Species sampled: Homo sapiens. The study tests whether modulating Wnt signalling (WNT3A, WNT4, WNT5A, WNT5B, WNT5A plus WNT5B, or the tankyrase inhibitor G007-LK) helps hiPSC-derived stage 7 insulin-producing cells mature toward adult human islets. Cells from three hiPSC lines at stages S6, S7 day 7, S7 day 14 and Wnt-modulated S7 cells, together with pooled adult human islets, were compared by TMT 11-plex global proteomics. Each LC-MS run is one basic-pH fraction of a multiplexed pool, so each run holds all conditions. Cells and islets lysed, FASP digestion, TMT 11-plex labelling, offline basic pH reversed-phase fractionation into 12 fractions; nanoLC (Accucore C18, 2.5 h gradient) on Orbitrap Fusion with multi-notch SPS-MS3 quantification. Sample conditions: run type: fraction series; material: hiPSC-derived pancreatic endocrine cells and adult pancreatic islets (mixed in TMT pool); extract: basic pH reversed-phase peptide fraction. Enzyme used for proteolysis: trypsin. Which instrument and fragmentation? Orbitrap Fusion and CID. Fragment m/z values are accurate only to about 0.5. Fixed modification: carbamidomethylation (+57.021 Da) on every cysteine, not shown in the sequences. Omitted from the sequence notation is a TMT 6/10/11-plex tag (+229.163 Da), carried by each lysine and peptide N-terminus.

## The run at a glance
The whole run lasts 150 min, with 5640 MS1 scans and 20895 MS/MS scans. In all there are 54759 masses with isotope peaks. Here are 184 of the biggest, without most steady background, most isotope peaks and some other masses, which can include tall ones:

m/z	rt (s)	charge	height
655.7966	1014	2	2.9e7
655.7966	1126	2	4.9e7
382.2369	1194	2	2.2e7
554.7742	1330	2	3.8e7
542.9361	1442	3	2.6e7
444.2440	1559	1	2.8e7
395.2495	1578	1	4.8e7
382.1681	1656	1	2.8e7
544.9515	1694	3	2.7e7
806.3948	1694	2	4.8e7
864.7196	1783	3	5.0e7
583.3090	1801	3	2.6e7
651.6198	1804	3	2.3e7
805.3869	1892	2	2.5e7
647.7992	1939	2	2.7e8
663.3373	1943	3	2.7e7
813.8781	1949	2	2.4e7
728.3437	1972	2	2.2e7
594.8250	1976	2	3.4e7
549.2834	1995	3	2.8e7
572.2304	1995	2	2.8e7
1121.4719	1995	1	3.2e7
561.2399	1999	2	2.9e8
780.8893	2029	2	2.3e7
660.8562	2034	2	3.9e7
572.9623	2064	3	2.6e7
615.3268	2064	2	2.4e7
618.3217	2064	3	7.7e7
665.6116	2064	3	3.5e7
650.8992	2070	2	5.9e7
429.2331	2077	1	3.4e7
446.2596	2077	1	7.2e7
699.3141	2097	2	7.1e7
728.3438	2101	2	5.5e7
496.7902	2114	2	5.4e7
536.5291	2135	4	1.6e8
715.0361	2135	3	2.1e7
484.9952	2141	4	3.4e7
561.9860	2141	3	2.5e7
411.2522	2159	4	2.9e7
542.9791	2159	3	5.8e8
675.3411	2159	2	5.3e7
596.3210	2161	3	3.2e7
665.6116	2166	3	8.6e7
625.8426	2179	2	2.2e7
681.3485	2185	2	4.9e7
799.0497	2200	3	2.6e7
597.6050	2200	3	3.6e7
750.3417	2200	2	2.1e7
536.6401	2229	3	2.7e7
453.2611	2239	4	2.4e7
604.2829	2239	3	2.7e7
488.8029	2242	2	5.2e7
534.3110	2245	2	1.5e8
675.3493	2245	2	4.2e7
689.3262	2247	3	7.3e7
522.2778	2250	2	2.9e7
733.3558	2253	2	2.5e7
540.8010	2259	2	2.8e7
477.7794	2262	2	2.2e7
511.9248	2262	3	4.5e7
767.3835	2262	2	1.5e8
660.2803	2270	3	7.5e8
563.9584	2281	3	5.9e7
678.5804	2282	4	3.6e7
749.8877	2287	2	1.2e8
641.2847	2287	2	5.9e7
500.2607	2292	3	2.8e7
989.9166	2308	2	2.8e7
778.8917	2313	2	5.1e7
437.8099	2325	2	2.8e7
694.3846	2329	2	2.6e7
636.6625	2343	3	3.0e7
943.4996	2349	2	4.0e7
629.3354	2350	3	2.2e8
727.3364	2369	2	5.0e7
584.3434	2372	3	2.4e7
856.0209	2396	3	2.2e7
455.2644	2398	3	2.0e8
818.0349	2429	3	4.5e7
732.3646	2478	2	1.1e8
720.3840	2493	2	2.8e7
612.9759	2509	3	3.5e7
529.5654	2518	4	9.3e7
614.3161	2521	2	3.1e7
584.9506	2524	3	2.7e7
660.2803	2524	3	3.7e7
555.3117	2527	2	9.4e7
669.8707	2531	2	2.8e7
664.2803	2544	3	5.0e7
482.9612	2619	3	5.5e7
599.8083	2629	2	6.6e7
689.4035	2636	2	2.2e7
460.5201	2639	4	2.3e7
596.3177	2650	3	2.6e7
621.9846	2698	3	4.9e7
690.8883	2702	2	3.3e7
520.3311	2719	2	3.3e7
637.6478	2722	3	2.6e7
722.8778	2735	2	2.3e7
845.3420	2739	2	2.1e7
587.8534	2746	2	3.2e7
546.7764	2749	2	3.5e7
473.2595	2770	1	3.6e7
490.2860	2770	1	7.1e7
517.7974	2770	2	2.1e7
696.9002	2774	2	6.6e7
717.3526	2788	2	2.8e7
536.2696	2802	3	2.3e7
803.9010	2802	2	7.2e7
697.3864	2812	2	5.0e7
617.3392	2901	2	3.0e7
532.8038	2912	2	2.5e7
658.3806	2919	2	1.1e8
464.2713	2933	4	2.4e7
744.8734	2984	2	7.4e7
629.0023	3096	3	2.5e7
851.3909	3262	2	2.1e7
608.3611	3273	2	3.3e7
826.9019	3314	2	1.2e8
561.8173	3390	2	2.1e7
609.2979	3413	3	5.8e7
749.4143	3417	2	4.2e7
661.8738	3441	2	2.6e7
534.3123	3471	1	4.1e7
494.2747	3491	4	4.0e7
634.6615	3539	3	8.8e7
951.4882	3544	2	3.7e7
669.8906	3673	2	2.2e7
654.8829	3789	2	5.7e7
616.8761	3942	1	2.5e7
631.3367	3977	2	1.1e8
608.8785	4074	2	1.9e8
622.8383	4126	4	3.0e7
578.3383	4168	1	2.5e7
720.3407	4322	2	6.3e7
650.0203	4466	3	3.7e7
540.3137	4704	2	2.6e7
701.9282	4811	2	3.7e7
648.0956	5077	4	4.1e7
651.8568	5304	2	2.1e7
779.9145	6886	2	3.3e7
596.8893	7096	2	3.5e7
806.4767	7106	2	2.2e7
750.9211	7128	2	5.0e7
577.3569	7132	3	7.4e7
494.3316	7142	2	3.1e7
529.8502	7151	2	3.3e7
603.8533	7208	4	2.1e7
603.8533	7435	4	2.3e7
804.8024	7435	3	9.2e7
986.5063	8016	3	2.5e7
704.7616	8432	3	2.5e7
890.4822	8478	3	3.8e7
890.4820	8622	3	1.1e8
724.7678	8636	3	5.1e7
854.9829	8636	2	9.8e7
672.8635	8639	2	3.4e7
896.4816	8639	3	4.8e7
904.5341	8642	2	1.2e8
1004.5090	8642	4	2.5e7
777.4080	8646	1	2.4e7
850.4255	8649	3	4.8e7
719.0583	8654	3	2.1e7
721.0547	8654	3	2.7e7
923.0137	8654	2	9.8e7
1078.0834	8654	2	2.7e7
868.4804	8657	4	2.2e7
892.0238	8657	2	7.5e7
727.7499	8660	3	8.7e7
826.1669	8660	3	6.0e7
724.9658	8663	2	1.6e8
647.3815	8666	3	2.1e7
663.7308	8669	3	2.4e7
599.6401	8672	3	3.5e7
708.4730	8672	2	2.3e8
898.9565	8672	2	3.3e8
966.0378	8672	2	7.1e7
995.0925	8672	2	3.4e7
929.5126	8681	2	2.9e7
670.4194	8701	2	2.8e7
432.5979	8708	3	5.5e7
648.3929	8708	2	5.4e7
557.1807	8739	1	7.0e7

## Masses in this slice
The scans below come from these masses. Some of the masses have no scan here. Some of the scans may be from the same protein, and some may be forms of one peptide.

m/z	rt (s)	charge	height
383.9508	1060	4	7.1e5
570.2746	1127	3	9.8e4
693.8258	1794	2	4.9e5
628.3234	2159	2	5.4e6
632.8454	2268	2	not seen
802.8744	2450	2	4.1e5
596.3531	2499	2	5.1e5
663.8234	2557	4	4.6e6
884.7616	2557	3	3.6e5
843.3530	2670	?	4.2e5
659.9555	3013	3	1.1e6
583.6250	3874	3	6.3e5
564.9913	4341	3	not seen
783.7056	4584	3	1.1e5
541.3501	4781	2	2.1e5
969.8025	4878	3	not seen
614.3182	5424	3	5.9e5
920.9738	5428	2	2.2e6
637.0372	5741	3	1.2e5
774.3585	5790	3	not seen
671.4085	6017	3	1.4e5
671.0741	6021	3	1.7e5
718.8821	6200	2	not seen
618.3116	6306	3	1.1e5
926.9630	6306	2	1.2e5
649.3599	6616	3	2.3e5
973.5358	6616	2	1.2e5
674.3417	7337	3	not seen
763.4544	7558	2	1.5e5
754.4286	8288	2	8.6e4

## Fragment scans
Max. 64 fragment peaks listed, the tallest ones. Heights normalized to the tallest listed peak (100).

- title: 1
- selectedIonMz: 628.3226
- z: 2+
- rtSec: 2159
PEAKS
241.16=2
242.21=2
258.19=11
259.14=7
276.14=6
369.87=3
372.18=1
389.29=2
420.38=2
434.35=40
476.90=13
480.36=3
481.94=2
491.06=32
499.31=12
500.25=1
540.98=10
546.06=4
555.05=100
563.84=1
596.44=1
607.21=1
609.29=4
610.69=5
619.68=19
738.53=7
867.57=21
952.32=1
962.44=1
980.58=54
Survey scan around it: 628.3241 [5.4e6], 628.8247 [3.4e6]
Annotated peaks: 276.14: y2, 389.29: y3, 480.36: b2, 609.29: b3, 738.53: b4, 369.87: b4 2+, 867.57: b5, 434.35: b5 2+, 980.58: b6, 491.06: b6 2+, 555.05: b7 2+, 258.19: y2-H2O, 372.18: y3-NH3, 619.68: precursor-H2O 2+
First choice: LHEEEIQE (0.99)
Source protein: Vimentin (VIM, P08670)

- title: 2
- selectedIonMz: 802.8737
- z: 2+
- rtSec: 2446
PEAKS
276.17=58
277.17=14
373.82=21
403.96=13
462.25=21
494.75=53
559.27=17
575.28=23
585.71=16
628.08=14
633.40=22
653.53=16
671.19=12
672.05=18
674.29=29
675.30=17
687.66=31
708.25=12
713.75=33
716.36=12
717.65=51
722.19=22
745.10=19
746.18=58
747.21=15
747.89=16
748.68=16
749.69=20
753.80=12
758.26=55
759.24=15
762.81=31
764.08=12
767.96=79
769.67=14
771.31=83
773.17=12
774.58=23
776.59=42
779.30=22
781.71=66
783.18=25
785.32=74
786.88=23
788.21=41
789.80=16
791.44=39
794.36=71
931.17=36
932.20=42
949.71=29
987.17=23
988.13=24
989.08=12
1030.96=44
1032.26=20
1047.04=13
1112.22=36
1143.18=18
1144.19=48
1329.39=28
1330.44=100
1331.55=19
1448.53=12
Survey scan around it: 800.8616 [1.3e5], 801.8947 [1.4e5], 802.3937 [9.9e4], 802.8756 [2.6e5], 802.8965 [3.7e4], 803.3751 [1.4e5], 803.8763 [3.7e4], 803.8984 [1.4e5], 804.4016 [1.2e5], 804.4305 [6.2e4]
Annotated peaks: 276.17: y2, 462.25: y4, 674.29: y6, 559.27: b3, 745.10: b4, 931.17: b6, 1329.39: b10, 675.30: y6 isotope
First choice: AEEWGEPDADTR (0.90)
Source protein: LanC-like protein 3 (LANCL3, Q6ZV70)

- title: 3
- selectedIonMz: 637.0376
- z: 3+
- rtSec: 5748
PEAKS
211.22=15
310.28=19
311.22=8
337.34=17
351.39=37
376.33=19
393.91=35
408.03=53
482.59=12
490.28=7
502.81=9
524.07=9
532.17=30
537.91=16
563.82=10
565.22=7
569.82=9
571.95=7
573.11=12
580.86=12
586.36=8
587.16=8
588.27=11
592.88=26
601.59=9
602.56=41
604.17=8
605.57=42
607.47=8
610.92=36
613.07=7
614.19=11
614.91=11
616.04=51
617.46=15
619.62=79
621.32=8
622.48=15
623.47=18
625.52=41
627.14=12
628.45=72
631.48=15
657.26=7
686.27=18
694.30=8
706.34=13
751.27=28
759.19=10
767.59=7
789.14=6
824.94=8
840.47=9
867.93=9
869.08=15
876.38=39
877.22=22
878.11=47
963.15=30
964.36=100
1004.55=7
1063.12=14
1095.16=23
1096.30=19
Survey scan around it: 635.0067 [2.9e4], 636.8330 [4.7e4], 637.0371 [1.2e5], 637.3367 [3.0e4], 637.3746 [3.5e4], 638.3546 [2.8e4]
Annotated peaks: 619.62: y5, 310.28: y5 2+, 706.34: y6, 351.39: b2 2+, 408.03: b3 2+, 537.91: b5 2+, 602.56: b6 2+, 694.30: b8 2+, 751.27: b9 2+, 824.94: b10 2+, 867.93: b11 2+
First choice: NKIPYESPIFSR (0.99)
Source protein: Protein Wnt-10a (WNT10A, Q9GZT5)

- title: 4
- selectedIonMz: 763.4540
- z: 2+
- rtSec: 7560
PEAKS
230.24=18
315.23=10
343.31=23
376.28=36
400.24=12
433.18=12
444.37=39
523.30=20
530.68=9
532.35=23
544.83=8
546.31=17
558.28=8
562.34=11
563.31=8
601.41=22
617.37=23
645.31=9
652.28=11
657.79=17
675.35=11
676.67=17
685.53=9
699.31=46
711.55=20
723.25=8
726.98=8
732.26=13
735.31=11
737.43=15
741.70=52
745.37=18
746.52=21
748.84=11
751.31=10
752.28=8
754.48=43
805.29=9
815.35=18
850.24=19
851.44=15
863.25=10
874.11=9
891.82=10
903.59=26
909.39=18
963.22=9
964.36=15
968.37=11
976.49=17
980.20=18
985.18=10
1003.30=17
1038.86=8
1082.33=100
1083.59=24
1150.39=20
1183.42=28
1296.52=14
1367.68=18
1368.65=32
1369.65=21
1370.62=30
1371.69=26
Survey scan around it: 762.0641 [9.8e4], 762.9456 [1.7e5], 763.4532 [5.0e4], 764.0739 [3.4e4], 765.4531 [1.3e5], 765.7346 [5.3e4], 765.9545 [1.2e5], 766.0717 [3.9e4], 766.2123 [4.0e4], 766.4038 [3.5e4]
Annotated peaks: 376.28: y1, 652.28: y3, 815.35: y4, 1082.33: y7, 1183.42: y8, 343.31: b1, 444.37: b2, 711.55: b5, 315.23: a1, 523.30: y2 or b3-H2O, 754.48: precursor-H2O 2+
First choice: LTPGLYEFK (0.99)
Source protein: Dyslexia-associated protein KIAA0319-like protein (KIAA0319L, Q8IZA0)

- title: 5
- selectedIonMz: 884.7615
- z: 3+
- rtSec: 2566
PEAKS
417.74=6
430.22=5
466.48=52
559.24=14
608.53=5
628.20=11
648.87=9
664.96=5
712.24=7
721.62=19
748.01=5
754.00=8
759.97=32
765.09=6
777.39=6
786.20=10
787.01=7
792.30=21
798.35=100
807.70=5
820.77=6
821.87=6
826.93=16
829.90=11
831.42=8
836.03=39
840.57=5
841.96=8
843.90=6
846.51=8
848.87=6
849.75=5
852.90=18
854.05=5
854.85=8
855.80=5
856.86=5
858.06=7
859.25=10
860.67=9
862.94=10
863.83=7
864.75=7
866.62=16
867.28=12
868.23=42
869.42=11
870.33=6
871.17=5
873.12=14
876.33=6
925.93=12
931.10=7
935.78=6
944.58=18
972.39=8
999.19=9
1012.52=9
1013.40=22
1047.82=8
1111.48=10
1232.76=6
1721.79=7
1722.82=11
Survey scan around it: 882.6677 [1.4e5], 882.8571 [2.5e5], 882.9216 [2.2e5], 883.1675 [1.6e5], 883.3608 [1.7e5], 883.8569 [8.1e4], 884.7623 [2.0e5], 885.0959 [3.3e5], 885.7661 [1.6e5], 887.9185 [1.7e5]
Annotated peaks: 628.20: y5, 1721.79: y15, 1047.82: y18 2+, 430.22: b2, 559.24: b3, 466.48: b6 2+, 608.53: b9 2+, 786.20: b12 2+, 944.58: b15 2+, 1013.40: b16 2+, 798.35: b19 3+, 836.03: b20 3+, 876.33: y7-NH3, 777.39: b12-H2O 2+, 721.62: b17 3+ or b11 2+, 759.97: b18 3+ or y13-H2O 2+
First choice: TVETRDGQVINETSQHHDDLE (0.90)
Source protein: Vimentin (VIM, P08670)

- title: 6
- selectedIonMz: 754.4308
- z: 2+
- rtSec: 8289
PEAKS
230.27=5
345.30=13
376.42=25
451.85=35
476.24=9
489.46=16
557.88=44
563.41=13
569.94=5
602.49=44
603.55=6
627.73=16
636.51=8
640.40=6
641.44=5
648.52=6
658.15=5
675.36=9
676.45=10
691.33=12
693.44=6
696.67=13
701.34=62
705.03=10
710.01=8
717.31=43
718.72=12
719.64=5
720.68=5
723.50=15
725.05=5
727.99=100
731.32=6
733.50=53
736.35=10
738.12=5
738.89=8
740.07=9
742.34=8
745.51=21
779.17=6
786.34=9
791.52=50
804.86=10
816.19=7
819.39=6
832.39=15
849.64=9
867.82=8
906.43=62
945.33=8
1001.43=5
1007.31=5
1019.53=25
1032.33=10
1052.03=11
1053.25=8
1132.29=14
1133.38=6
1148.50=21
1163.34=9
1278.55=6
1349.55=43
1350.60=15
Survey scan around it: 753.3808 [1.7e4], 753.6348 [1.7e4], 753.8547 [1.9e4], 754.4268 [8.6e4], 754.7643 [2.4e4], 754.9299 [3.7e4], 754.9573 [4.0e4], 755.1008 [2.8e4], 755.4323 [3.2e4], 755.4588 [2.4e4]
Annotated peaks: 376.42: y1, 489.46: y2, 602.49: y3, 717.31: y4, 832.39: y5, 345.30: b1, 476.24: b2, 563.41: b3, 676.45: b4, 791.52: b5, 906.43: b6, 1019.53: b7, 1001.43: b7-H2O, 648.52: a4, 745.51: precursor-H2O 2+, 603.55: y3 isotope
First choice: DMSLDDIIK (0.90)
Source protein: UAP56-interacting factor (FYTTD1, Q96QD9) (or a close relative)

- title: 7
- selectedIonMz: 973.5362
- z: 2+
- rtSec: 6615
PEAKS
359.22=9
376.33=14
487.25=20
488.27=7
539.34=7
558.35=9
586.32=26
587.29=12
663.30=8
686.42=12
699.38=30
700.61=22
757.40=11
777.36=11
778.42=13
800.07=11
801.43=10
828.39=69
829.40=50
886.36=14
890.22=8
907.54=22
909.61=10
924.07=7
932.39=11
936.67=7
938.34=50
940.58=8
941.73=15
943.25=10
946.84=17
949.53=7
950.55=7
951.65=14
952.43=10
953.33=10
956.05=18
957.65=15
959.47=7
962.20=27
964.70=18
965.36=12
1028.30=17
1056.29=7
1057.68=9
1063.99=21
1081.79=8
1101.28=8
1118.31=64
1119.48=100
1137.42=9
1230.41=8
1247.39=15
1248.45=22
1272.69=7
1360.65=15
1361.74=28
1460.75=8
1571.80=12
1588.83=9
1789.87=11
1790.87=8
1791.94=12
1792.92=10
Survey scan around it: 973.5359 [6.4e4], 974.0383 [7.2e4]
Annotated peaks: 376.33: y1, 663.30: y4, 777.36: y5, 1118.31: y8, 1360.65: y10, 487.25: b2, 586.32: b3, 699.38: b4, 828.39: b5, 907.54: b6-H2O, 558.35: a3, 359.22: b1 or y1-NH3, 964.70: precursor-H2O 2+, 587.29: b3 isotope
First choice: EQVLEPMLNGTEK (0.99)
Source protein: DNA topoisomerase 2-alpha (TOP2A, P11388)

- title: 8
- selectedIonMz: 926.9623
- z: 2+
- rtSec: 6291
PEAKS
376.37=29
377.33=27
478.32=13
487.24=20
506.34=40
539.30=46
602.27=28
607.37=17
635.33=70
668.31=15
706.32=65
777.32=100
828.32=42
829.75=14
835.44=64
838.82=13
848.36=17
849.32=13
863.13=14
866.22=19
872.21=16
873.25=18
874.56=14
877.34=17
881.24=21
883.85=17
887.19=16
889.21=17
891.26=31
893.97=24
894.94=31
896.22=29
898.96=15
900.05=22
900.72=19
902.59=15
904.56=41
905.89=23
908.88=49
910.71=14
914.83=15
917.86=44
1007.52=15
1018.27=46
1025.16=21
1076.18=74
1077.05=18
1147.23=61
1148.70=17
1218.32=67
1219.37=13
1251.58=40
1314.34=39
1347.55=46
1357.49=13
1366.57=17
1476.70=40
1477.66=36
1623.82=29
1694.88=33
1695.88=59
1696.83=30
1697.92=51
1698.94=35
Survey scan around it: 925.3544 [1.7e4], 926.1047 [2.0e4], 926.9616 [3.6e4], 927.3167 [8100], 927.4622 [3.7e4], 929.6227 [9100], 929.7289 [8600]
Annotated peaks: 376.37: y1, 539.30: y2, 668.31: y3, 828.32: y4, 1076.18: y6, 1147.23: y7, 1218.32: y8, 1347.55: y9, 1476.70: y10, 506.34: b2, 635.33: b3, 706.32: b4, 777.32: b5, 1314.34: b9, 1007.52: b7-H2O, 478.32: a2, 607.37: a3, 917.86: precursor-H2O 2+, 1077.05: y6 isotope, 1219.37: y8 isotope
First choice: FEEAAFTCEYK (0.99)
Source protein: DNA ligase 1 (LIG1, P18858)

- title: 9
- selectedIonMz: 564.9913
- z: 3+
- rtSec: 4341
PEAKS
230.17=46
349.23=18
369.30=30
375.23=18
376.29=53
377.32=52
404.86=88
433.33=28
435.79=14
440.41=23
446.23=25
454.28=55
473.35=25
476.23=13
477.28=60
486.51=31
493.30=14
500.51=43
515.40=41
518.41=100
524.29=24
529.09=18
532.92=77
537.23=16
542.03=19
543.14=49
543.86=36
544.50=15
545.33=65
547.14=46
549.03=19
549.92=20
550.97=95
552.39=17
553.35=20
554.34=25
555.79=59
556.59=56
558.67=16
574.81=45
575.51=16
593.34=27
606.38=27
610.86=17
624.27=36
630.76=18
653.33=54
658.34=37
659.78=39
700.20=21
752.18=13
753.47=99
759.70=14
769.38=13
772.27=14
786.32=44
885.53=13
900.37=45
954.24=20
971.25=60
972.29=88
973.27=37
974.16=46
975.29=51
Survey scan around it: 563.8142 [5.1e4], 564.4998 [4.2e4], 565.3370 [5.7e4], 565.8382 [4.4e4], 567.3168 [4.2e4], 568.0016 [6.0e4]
Annotated peaks: 375.23: y3, 446.23: y4, 545.33: y5, 658.34: y6, 786.32: y7, 885.53: y8, 369.30: b5 2+, 404.86: b6 2+, 454.28: b7 2+, 518.41: b8 2+, 574.81: b9 2+, 659.78: b11 2+, 606.38: b4-H2O, 624.27: b4 or b10 2+
First choice: EHAGLAVQLVAAER (0.99)
Source protein: Rootletin (CROCC, Q5TZA2)

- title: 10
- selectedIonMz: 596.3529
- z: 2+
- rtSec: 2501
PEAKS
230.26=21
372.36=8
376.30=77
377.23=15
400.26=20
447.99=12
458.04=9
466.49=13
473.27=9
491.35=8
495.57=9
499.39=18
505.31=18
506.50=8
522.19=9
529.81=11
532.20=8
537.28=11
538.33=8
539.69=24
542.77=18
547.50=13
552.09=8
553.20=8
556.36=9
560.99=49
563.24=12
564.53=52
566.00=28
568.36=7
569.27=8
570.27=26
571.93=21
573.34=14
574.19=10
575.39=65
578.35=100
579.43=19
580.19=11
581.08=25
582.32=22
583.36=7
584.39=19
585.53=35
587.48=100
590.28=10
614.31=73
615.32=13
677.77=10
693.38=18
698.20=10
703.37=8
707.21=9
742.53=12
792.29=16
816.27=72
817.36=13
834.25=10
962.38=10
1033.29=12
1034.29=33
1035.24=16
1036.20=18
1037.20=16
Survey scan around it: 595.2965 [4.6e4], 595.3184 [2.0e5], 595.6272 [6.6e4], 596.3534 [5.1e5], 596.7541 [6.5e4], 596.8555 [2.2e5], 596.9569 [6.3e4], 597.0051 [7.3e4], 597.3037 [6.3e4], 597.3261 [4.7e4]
Annotated peaks: 376.30: y1, 491.35: y2, 578.35: y3, 693.38: y4, 400.26: b2, 499.39: b3, 614.31: b4, 473.27: y2-H2O, 372.36: a2, 587.48: precursor-H2O 2+, 377.23: y1 isotope, 579.43: y3 isotope, 615.32: b4 isotope
First choice: GLVDSDK (0.60) / AVVDSDK (0.40)
Different peptides fit this precursor.
Source protein: DNA ligase 1 (LIG1, P18858), if the peptide is right

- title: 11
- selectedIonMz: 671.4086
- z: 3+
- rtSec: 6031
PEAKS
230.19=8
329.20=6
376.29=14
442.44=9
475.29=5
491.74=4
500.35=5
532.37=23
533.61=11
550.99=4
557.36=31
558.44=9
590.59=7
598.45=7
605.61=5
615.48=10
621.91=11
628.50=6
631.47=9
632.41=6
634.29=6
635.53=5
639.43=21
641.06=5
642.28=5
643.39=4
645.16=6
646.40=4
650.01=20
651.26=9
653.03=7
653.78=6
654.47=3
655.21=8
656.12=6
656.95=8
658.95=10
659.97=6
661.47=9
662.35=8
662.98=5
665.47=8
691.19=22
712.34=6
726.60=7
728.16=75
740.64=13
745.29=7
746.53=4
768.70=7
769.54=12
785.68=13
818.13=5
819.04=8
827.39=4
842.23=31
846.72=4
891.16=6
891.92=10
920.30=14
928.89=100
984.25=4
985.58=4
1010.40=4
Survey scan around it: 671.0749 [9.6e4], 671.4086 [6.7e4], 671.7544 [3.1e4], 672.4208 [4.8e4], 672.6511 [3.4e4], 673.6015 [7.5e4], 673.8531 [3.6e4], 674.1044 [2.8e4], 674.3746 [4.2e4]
Annotated peaks: 376.29: y1, 475.29: y2, 532.37: y3, 631.47: y4, 728.16: y13 2+, 785.68: y14 2+, 842.23: y15 2+, 329.20: b1, 557.36: b3, 628.50: b4, 598.45: b10 2+, 691.19: b12 2+, 740.64: b13 2+, 442.44: b6 2+ or b2, 665.47: precursor-H2O 3+, 558.44: b3 isotope
First choice: VLDAVRGSPAANVGVK with an M+1 precursor (0.95)
Source protein: Transthyretin (TTR, O46375, Bos taurus), a common contaminant

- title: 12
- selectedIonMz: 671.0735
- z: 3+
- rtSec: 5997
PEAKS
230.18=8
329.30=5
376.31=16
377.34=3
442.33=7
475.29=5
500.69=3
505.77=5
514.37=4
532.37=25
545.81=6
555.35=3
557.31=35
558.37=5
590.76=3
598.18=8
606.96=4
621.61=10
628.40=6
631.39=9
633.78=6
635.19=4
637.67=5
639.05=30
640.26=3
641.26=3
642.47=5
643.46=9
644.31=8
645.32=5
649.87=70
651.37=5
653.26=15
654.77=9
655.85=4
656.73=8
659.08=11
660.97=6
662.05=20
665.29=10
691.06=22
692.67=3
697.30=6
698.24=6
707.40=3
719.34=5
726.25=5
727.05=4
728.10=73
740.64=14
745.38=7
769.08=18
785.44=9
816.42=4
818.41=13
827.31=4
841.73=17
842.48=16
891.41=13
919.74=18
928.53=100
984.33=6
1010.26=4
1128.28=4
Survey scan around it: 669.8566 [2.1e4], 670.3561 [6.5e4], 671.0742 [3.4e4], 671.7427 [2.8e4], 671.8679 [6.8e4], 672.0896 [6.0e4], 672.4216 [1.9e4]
Annotated peaks: 376.31: y1, 475.29: y2, 532.37: y3, 631.39: y4, 745.38: y5, 816.42: y6, 692.67: y12 2+, 728.10: y13 2+, 785.44: y14 2+, 841.73: y15 2+, 329.30: b1, 442.33: b2, 557.31: b3, 628.40: b4, 691.06: b12 2+, 740.64: b13 2+, 769.08: b14 2+, 818.41: b15 2+, 665.29: precursor-H2O 3+, 377.34: y1 isotope, 558.37: b3 isotope
First choice: VLDAVRGSPAANVGVK (0.99)
Source protein: Transthyretin (TTR, O46375, Bos taurus), a common contaminant

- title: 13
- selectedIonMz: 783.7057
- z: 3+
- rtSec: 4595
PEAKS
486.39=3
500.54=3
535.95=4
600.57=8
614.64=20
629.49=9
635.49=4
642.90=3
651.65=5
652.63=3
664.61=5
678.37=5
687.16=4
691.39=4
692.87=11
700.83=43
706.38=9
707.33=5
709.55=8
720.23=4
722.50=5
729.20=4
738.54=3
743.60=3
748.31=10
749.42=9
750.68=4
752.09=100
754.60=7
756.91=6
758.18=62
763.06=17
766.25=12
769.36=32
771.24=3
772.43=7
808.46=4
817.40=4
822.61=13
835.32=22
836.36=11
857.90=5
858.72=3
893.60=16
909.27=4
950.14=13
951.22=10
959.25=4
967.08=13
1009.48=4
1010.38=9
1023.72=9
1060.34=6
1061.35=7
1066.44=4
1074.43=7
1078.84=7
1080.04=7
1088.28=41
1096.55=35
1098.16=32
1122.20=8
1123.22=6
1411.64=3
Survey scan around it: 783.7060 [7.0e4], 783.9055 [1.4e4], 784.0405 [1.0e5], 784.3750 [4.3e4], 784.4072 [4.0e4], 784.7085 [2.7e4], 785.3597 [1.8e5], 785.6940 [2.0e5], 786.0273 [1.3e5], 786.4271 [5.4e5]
Annotated peaks: 706.38: y6, 835.32: y7, 1122.20: y10, 750.68: y13 2+, 1010.38: y18 2+, 748.31: b5, 614.64: b9 2+, 642.90: b10 2+, 758.18: b12 2+, 822.61: b13 2+, 857.90: b14 2+, 893.60: b15 2+, 967.08: b16 2+, 1023.72: b17 2+, 1088.28: b18 2+, 817.40: y7-H2O, 950.14: y8 or y17-H2O 2+, 707.33: y6 isotope, 836.36: y7 isotope, 1123.22: y10 isotope
First choice: TTTTNTQVEGDDEAAFLER plus a sodium ion in place of a proton (+21.982 Da), site not determined (0.40) / something else (0.60)
Source protein: Caldesmon (CALD1, Q05682), if the peptide is right

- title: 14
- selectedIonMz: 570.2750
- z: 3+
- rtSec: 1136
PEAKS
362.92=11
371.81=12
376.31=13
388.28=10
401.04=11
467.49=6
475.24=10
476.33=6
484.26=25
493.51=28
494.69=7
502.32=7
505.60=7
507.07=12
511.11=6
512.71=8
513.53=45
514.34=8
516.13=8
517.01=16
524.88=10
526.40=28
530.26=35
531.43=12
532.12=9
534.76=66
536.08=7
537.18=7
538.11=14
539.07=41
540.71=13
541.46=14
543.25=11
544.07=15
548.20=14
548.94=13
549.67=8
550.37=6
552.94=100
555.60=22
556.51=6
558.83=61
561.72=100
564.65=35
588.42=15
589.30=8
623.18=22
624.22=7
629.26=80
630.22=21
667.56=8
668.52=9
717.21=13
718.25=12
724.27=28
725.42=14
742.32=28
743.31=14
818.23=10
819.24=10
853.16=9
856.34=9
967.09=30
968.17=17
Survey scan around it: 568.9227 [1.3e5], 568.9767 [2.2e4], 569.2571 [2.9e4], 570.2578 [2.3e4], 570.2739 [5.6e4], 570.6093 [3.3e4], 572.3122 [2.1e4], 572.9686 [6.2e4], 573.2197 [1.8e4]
Annotated peaks: 536.08: y4, 623.18: y5, 724.27: y6, 540.71: y9 2+, 530.26: b3, 629.26: b4, 742.32: b5, 856.34: b6, 534.76: b8-H2O 2+, 502.32: a3, 484.26: y8 2+ or b7-H2O 2+, 531.43: b3 isotope, 624.22: y5 isotope, 630.22: b4 isotope, 725.42: y6 isotope, 743.31: b5 isotope
First choice: DGQVINETSQHHD (0.99)
Source protein: Vimentin (VIM, P08670)

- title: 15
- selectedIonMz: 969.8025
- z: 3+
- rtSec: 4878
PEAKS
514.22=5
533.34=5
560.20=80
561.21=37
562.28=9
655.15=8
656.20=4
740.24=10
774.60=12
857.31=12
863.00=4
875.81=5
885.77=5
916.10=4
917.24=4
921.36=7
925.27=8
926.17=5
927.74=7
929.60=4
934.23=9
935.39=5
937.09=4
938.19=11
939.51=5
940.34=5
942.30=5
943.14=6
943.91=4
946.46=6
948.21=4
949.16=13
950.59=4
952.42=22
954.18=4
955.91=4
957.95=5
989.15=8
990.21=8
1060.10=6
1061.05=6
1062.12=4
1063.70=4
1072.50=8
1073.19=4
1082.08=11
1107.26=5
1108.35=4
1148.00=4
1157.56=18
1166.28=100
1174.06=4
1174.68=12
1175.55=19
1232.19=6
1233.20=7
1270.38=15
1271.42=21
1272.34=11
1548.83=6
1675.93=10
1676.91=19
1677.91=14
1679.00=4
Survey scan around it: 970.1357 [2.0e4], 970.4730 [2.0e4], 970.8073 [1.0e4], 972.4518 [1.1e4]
Annotated peaks: 560.20: y4, 875.81: y15 2+, 533.34: b3, 1157.56: b9, 1270.38: b10, 774.60: b12 2+, 1675.93: b13, 1174.68: b20 2+, 857.31: b6-H2O, 1072.50: b18-H2O 2+, 561.21: y4 isotope
First choice: TTTPNMNPAINYQPQSSSSVPCQR (0.90)
Source protein: Transcriptional repressor p66-beta (GATAD2B, Q8WXI9)

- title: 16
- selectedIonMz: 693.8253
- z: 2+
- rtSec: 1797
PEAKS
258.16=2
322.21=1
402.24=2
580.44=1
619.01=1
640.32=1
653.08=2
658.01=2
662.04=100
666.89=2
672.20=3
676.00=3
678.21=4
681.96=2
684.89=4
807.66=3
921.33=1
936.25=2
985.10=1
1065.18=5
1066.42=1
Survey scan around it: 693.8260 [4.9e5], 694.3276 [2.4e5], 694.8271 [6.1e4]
Annotated peaks: 402.24: b2, 678.21: b4, 684.89: precursor-H2O 2+
First choice: GDLYEEEM[Oxidation]R (0.80) / something else (0.20)
Source protein: Vimentin (VIM, P08670), if the peptide is right

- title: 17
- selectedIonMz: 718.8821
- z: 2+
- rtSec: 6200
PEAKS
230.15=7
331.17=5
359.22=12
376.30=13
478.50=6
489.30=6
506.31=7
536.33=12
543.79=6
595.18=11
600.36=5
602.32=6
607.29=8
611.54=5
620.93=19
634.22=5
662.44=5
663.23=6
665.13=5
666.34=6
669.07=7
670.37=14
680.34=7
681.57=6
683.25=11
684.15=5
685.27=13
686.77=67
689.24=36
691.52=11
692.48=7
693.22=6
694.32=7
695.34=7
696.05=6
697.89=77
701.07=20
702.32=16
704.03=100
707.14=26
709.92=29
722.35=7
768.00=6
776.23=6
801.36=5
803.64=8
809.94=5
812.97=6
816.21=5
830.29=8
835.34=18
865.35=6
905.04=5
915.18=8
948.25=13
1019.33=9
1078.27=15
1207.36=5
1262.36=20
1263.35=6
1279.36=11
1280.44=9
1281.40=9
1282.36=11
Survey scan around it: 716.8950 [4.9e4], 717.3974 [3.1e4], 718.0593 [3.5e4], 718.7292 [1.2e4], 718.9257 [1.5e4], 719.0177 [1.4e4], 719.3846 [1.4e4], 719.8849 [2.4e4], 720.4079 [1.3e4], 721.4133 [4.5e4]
Annotated peaks: 830.29: y7, 1078.27: y9, 359.22: b1, 607.29: b3, 835.34: b5, 948.25: b6, 1019.33: b7, 1262.36: b9, 704.03: b4-H2O, 331.17: a1, 709.92: precursor-H2O 2+, 1263.35: b9 isotope
First choice: EFTDLLAQDR (0.99)
Source protein: Transcription factor AP-2-alpha (TFAP2A, P05549) (or a close relative)

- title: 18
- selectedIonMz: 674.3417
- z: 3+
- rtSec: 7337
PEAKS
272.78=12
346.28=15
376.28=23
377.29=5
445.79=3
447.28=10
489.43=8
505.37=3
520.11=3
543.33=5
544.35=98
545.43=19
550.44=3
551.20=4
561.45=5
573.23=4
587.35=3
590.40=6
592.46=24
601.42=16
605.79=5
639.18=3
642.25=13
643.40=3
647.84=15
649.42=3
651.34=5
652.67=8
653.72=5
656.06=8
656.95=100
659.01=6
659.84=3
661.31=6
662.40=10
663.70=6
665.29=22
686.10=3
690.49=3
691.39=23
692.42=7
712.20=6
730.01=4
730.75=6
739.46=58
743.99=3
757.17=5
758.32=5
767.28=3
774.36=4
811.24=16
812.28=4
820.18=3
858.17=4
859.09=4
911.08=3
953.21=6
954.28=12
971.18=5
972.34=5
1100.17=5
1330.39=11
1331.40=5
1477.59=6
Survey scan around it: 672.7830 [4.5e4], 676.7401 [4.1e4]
Annotated peaks: 376.28: y1, 447.28: y2, 544.35: y3, 272.78: y3 2+, 691.39: y4, 346.28: y4 2+, 605.79: y8 2+, 712.20: b4, 811.24: b5, 601.42: b8 2+, 1477.59: b10, 739.46: b10 2+, 592.46: b8-H2O 2+, 656.95: b9-H2O 2+, 377.29: y1 isotope, 545.43: y3 isotope, 692.42: y4 isotope, 812.28: b5 isotope
First choice: DFGYVCETEFPAK (0.99)
Source protein: Transcription factor AP-2-alpha (TFAP2A, P05549) (or a close relative)

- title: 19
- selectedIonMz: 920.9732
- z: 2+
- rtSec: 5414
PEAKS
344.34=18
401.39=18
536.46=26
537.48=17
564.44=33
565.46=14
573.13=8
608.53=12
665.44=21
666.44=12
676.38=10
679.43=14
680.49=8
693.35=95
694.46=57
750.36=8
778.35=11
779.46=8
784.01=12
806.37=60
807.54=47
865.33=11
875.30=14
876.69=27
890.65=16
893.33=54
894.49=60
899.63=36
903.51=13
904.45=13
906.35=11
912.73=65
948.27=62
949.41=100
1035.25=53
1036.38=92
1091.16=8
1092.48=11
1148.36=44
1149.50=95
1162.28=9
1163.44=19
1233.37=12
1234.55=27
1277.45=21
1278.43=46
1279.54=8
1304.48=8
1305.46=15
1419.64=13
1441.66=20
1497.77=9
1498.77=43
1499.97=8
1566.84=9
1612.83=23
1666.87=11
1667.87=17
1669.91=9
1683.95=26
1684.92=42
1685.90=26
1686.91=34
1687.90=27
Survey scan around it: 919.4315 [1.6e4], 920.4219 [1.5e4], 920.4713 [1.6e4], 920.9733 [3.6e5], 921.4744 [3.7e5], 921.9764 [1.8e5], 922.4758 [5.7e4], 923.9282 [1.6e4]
Annotated peaks: 679.43: y6, 750.36: y7, 948.27: y9, 1035.25: y10, 1148.36: y11, 1277.45: y12, 1497.77: y14, 344.34: b1, 564.44: b3, 693.35: b4, 806.37: b5, 893.33: b6, 1091.16: b8, 1162.28: b9, 1233.37: b10, 1304.48: b11, 1666.87: b14, 676.38: b4-NH3, 875.30: b6-H2O, 778.35: a5, 865.33: a6, 912.73: precursor-NH3 2+, 565.46: b3 isotope
First choice: NGYELSPTAAANFTR (0.99)
Source protein: Proteasome subunit beta type-2 (PSMB2, P49721)

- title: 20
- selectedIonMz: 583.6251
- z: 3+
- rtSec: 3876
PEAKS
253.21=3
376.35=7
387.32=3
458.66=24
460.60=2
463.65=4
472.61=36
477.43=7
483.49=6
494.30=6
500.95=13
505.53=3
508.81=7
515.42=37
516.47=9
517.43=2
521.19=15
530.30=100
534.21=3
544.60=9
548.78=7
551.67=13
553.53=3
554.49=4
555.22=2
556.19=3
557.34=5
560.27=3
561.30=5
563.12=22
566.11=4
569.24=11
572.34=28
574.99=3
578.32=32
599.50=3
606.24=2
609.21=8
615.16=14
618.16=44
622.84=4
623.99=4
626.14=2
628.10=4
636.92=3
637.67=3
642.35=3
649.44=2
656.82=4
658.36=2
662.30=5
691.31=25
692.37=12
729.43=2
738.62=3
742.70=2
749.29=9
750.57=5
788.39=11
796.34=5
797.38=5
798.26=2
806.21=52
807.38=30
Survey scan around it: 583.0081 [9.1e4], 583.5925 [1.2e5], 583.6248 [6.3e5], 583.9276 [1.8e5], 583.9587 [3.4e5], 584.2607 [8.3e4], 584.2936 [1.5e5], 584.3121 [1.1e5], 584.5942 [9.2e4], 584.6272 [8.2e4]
Annotated peaks: 521.19: y4, 578.32: y5, 691.31: y6, 500.95: y9 2+, 544.60: y10 2+, 618.16: y11 2+, 515.42: b3, 662.30: b4, 749.29: b5, 615.16: b10 2+, 472.61: y8 2+ or b7 2+, 806.21: y7 or b6, 516.47: b3 isotope, 692.37: y6 isotope
First choice: AVDFSGHDLGSCVR (0.99)
Source protein: Extracellular tyrosine-protein kinase PKDCC (PKDCC, Q504Y2)

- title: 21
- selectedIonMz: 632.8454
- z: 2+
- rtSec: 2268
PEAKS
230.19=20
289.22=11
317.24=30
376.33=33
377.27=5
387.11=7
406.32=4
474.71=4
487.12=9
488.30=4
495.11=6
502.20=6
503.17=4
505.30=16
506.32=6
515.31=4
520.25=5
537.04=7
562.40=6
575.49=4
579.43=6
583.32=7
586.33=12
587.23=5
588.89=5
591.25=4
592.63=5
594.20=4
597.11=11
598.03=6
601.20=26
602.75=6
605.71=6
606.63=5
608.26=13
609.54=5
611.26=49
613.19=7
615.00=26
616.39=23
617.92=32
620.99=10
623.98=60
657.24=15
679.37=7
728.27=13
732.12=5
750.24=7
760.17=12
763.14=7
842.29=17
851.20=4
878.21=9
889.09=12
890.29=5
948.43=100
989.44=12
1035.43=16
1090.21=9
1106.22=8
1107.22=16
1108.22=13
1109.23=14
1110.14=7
Against scan 19, this peptide measures about 576.26 Da lighter. Recurring here: scan 19's y6, y7 and y9. Moved by the same mass: scan 19's b6 to 317.24 (b1 here), b8 to 515.31 (b3 here), b9 to 586.33 (b4 here), b10 to 657.24 (b5 here), b11 to 728.27 (b6 here).
Annotated peaks: 537.04: y4, 608.26: y5, 679.37: y6, 750.24: y7, 948.43: y9, 474.71: y9 2+, 317.24: b1, 515.31: b3, 586.33: b4, 657.24: b5, 728.27: b6, 842.29: b7, 989.44: b8, 520.25: y4-NH3, 591.25: y5-NH3, 289.22: a1, 487.12: a3, 623.98: precursor-H2O 2+, 587.23: b4 isotope
First choice: SPTAAANFTR (0.99)
Source protein: Proteasome subunit beta type-2 (PSMB2, P49721)

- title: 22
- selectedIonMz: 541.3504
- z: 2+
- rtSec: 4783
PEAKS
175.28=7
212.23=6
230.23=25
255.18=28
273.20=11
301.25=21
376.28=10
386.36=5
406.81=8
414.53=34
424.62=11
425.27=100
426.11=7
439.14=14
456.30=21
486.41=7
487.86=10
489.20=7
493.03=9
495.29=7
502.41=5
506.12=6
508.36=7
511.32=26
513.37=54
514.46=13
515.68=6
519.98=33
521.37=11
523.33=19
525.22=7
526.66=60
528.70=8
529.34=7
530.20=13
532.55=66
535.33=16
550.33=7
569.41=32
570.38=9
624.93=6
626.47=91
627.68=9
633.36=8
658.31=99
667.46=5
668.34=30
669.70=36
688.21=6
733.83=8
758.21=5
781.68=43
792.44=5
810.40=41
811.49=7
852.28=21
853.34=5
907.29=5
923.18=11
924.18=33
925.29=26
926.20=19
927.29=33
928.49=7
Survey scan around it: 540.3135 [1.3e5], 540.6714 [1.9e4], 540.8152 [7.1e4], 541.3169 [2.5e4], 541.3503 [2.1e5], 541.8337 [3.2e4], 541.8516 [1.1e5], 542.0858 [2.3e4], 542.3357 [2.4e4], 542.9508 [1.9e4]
Annotated peaks: 175.28: y1, 456.30: y4, 569.41: y5, 668.34: y6, 781.68: y7, 301.25: b1, 513.37: b3, 626.47: b4, 255.18: y2-NH3, 495.29: b3-H2O, 273.20: a1, 386.36: a2, 532.55: precursor-H2O 2+, 514.46: b3 isotope, 570.38: y5 isotope
First choice: ALVLPSPR (0.99)
Source protein: DNA ligase 1 (LIG1, P18858)

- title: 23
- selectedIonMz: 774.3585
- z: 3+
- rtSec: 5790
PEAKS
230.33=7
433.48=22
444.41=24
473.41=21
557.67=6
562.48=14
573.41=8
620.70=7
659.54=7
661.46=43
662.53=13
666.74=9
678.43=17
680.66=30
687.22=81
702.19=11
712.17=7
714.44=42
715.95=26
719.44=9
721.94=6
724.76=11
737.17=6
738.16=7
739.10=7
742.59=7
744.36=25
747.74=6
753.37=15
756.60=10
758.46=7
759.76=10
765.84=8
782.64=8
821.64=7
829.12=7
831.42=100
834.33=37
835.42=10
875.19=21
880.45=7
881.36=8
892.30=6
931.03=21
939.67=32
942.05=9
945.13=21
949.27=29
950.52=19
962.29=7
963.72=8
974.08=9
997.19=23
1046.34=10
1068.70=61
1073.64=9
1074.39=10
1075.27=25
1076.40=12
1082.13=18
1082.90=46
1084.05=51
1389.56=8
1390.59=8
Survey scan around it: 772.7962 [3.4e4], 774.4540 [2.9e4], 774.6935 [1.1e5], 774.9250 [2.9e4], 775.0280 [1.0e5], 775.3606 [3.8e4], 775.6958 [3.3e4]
Annotated peaks: 433.48: y2, 562.48: y3, 661.46: y4, 557.67: y8 2+, 744.36: y11 2+, 875.19: y13 2+, 939.67: y14 2+, 997.19: y15 2+, 444.41: b2, 573.41: b3, 834.33: b5, 949.27: b6, 880.45: b13 2+, 945.13: b14 2+, 1390.59: b10-H2O, 753.37: b11-H2O 2+, 687.22: b4 or y10 2+, 662.53: y4 isotope, 835.42: b5 isotope
First choice: VDENFDCVEADDVEGK and a sodium ion in place of a proton (+21.982 Da), position not fixed by the fragments (0.90)
Source protein: Histone acetyltransferase type B catalytic subunit (HAT1, O14929)

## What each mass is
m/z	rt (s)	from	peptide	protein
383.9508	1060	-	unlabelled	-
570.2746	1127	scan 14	DGQVINETSQHHD	VIM
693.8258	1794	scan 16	GDLYEEEM[Oxidation]R (uncertain)	VIM, if the peptide is right
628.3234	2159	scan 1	LHEEEIQE	VIM
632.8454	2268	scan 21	SPTAAANFTR	PSMB2
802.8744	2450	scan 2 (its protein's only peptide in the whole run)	AEEWGEPDADTR	LANCL3 (rests on one peptide)
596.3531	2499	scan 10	GLVDSDK (uncertain)	LIG1, if the peptide is right
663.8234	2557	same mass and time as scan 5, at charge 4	TVETRDGQVINETSQHHDDLE	VIM
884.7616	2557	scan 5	TVETRDGQVINETSQHHDDLE	VIM
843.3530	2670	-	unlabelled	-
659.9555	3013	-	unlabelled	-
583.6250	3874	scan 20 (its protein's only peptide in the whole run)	AVDFSGHDLGSCVR	PKDCC (rests on one peptide)
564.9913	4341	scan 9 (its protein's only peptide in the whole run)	EHAGLAVQLVAAER	CROCC (rests on one peptide)
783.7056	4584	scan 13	TTTTNTQVEGDDEAAFLER with a sodium ion in place of a proton (+21.982 Da); the site is not settled (only a guess)	CALD1, if the peptide is right
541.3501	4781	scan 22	ALVLPSPR	LIG1
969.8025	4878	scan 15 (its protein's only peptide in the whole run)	TTTPNMNPAINYQPQSSSSVPCQR	GATAD2B (rests on one peptide)
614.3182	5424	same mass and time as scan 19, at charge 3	NGYELSPTAAANFTR	PSMB2
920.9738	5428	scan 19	NGYELSPTAAANFTR	PSMB2
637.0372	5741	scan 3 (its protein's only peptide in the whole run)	NKIPYESPIFSR	WNT10A (rests on one peptide)
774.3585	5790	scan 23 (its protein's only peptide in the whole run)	VDENFDCVEADDVEGK + a sodium ion in place of a proton (+21.982 Da) (site open)	HAT1 (rests on one peptide)
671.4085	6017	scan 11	VLDAVRGSPAANVGVK with an M+1 precursor	TTR of Bos taurus, a contaminant
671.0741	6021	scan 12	VLDAVRGSPAANVGVK	TTR of Bos taurus, a contaminant
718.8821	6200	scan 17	EFTDLLAQDR	TFAP2A (or a close relative)
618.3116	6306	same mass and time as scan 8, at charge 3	FEEAAFTCEYK	LIG1
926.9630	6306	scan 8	FEEAAFTCEYK	LIG1
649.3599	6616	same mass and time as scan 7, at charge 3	EQVLEPMLNGTEK	TOP2A
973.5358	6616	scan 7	EQVLEPMLNGTEK	TOP2A
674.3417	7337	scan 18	DFGYVCETEFPAK	TFAP2A (or a close relative)
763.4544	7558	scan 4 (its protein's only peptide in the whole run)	LTPGLYEFK	KIAA0319L (rests on one peptide)
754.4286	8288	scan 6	DMSLDDIIK	FYTTD1 (or a close relative)

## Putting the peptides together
- Scans 1, 5 and 14: 3 peptides of Vimentin (VIM, P08670). These scans cover residues 237-244 and 446-466 of its 466 residues. Scan 16 may belong here too.
- Scans 8 and 22: 2 peptides of DNA ligase 1 (LIG1, P18858). These scans cover residues 558-568 and 814-821 of its 919 residues. Scan 10 may belong here too.
- Scans 17 and 18: 2 peptides of Transcription factor AP-2-alpha (TFAP2A, P05549). These scans cover residues 303-315 and 347-356 of its 437 residues. Each could also come from a close relative.
- Scans 19 and 21: 2 peptides of Proteasome subunit beta type-2 (PSMB2, P49721). These scans cover residues 71-85 of its 201 residues.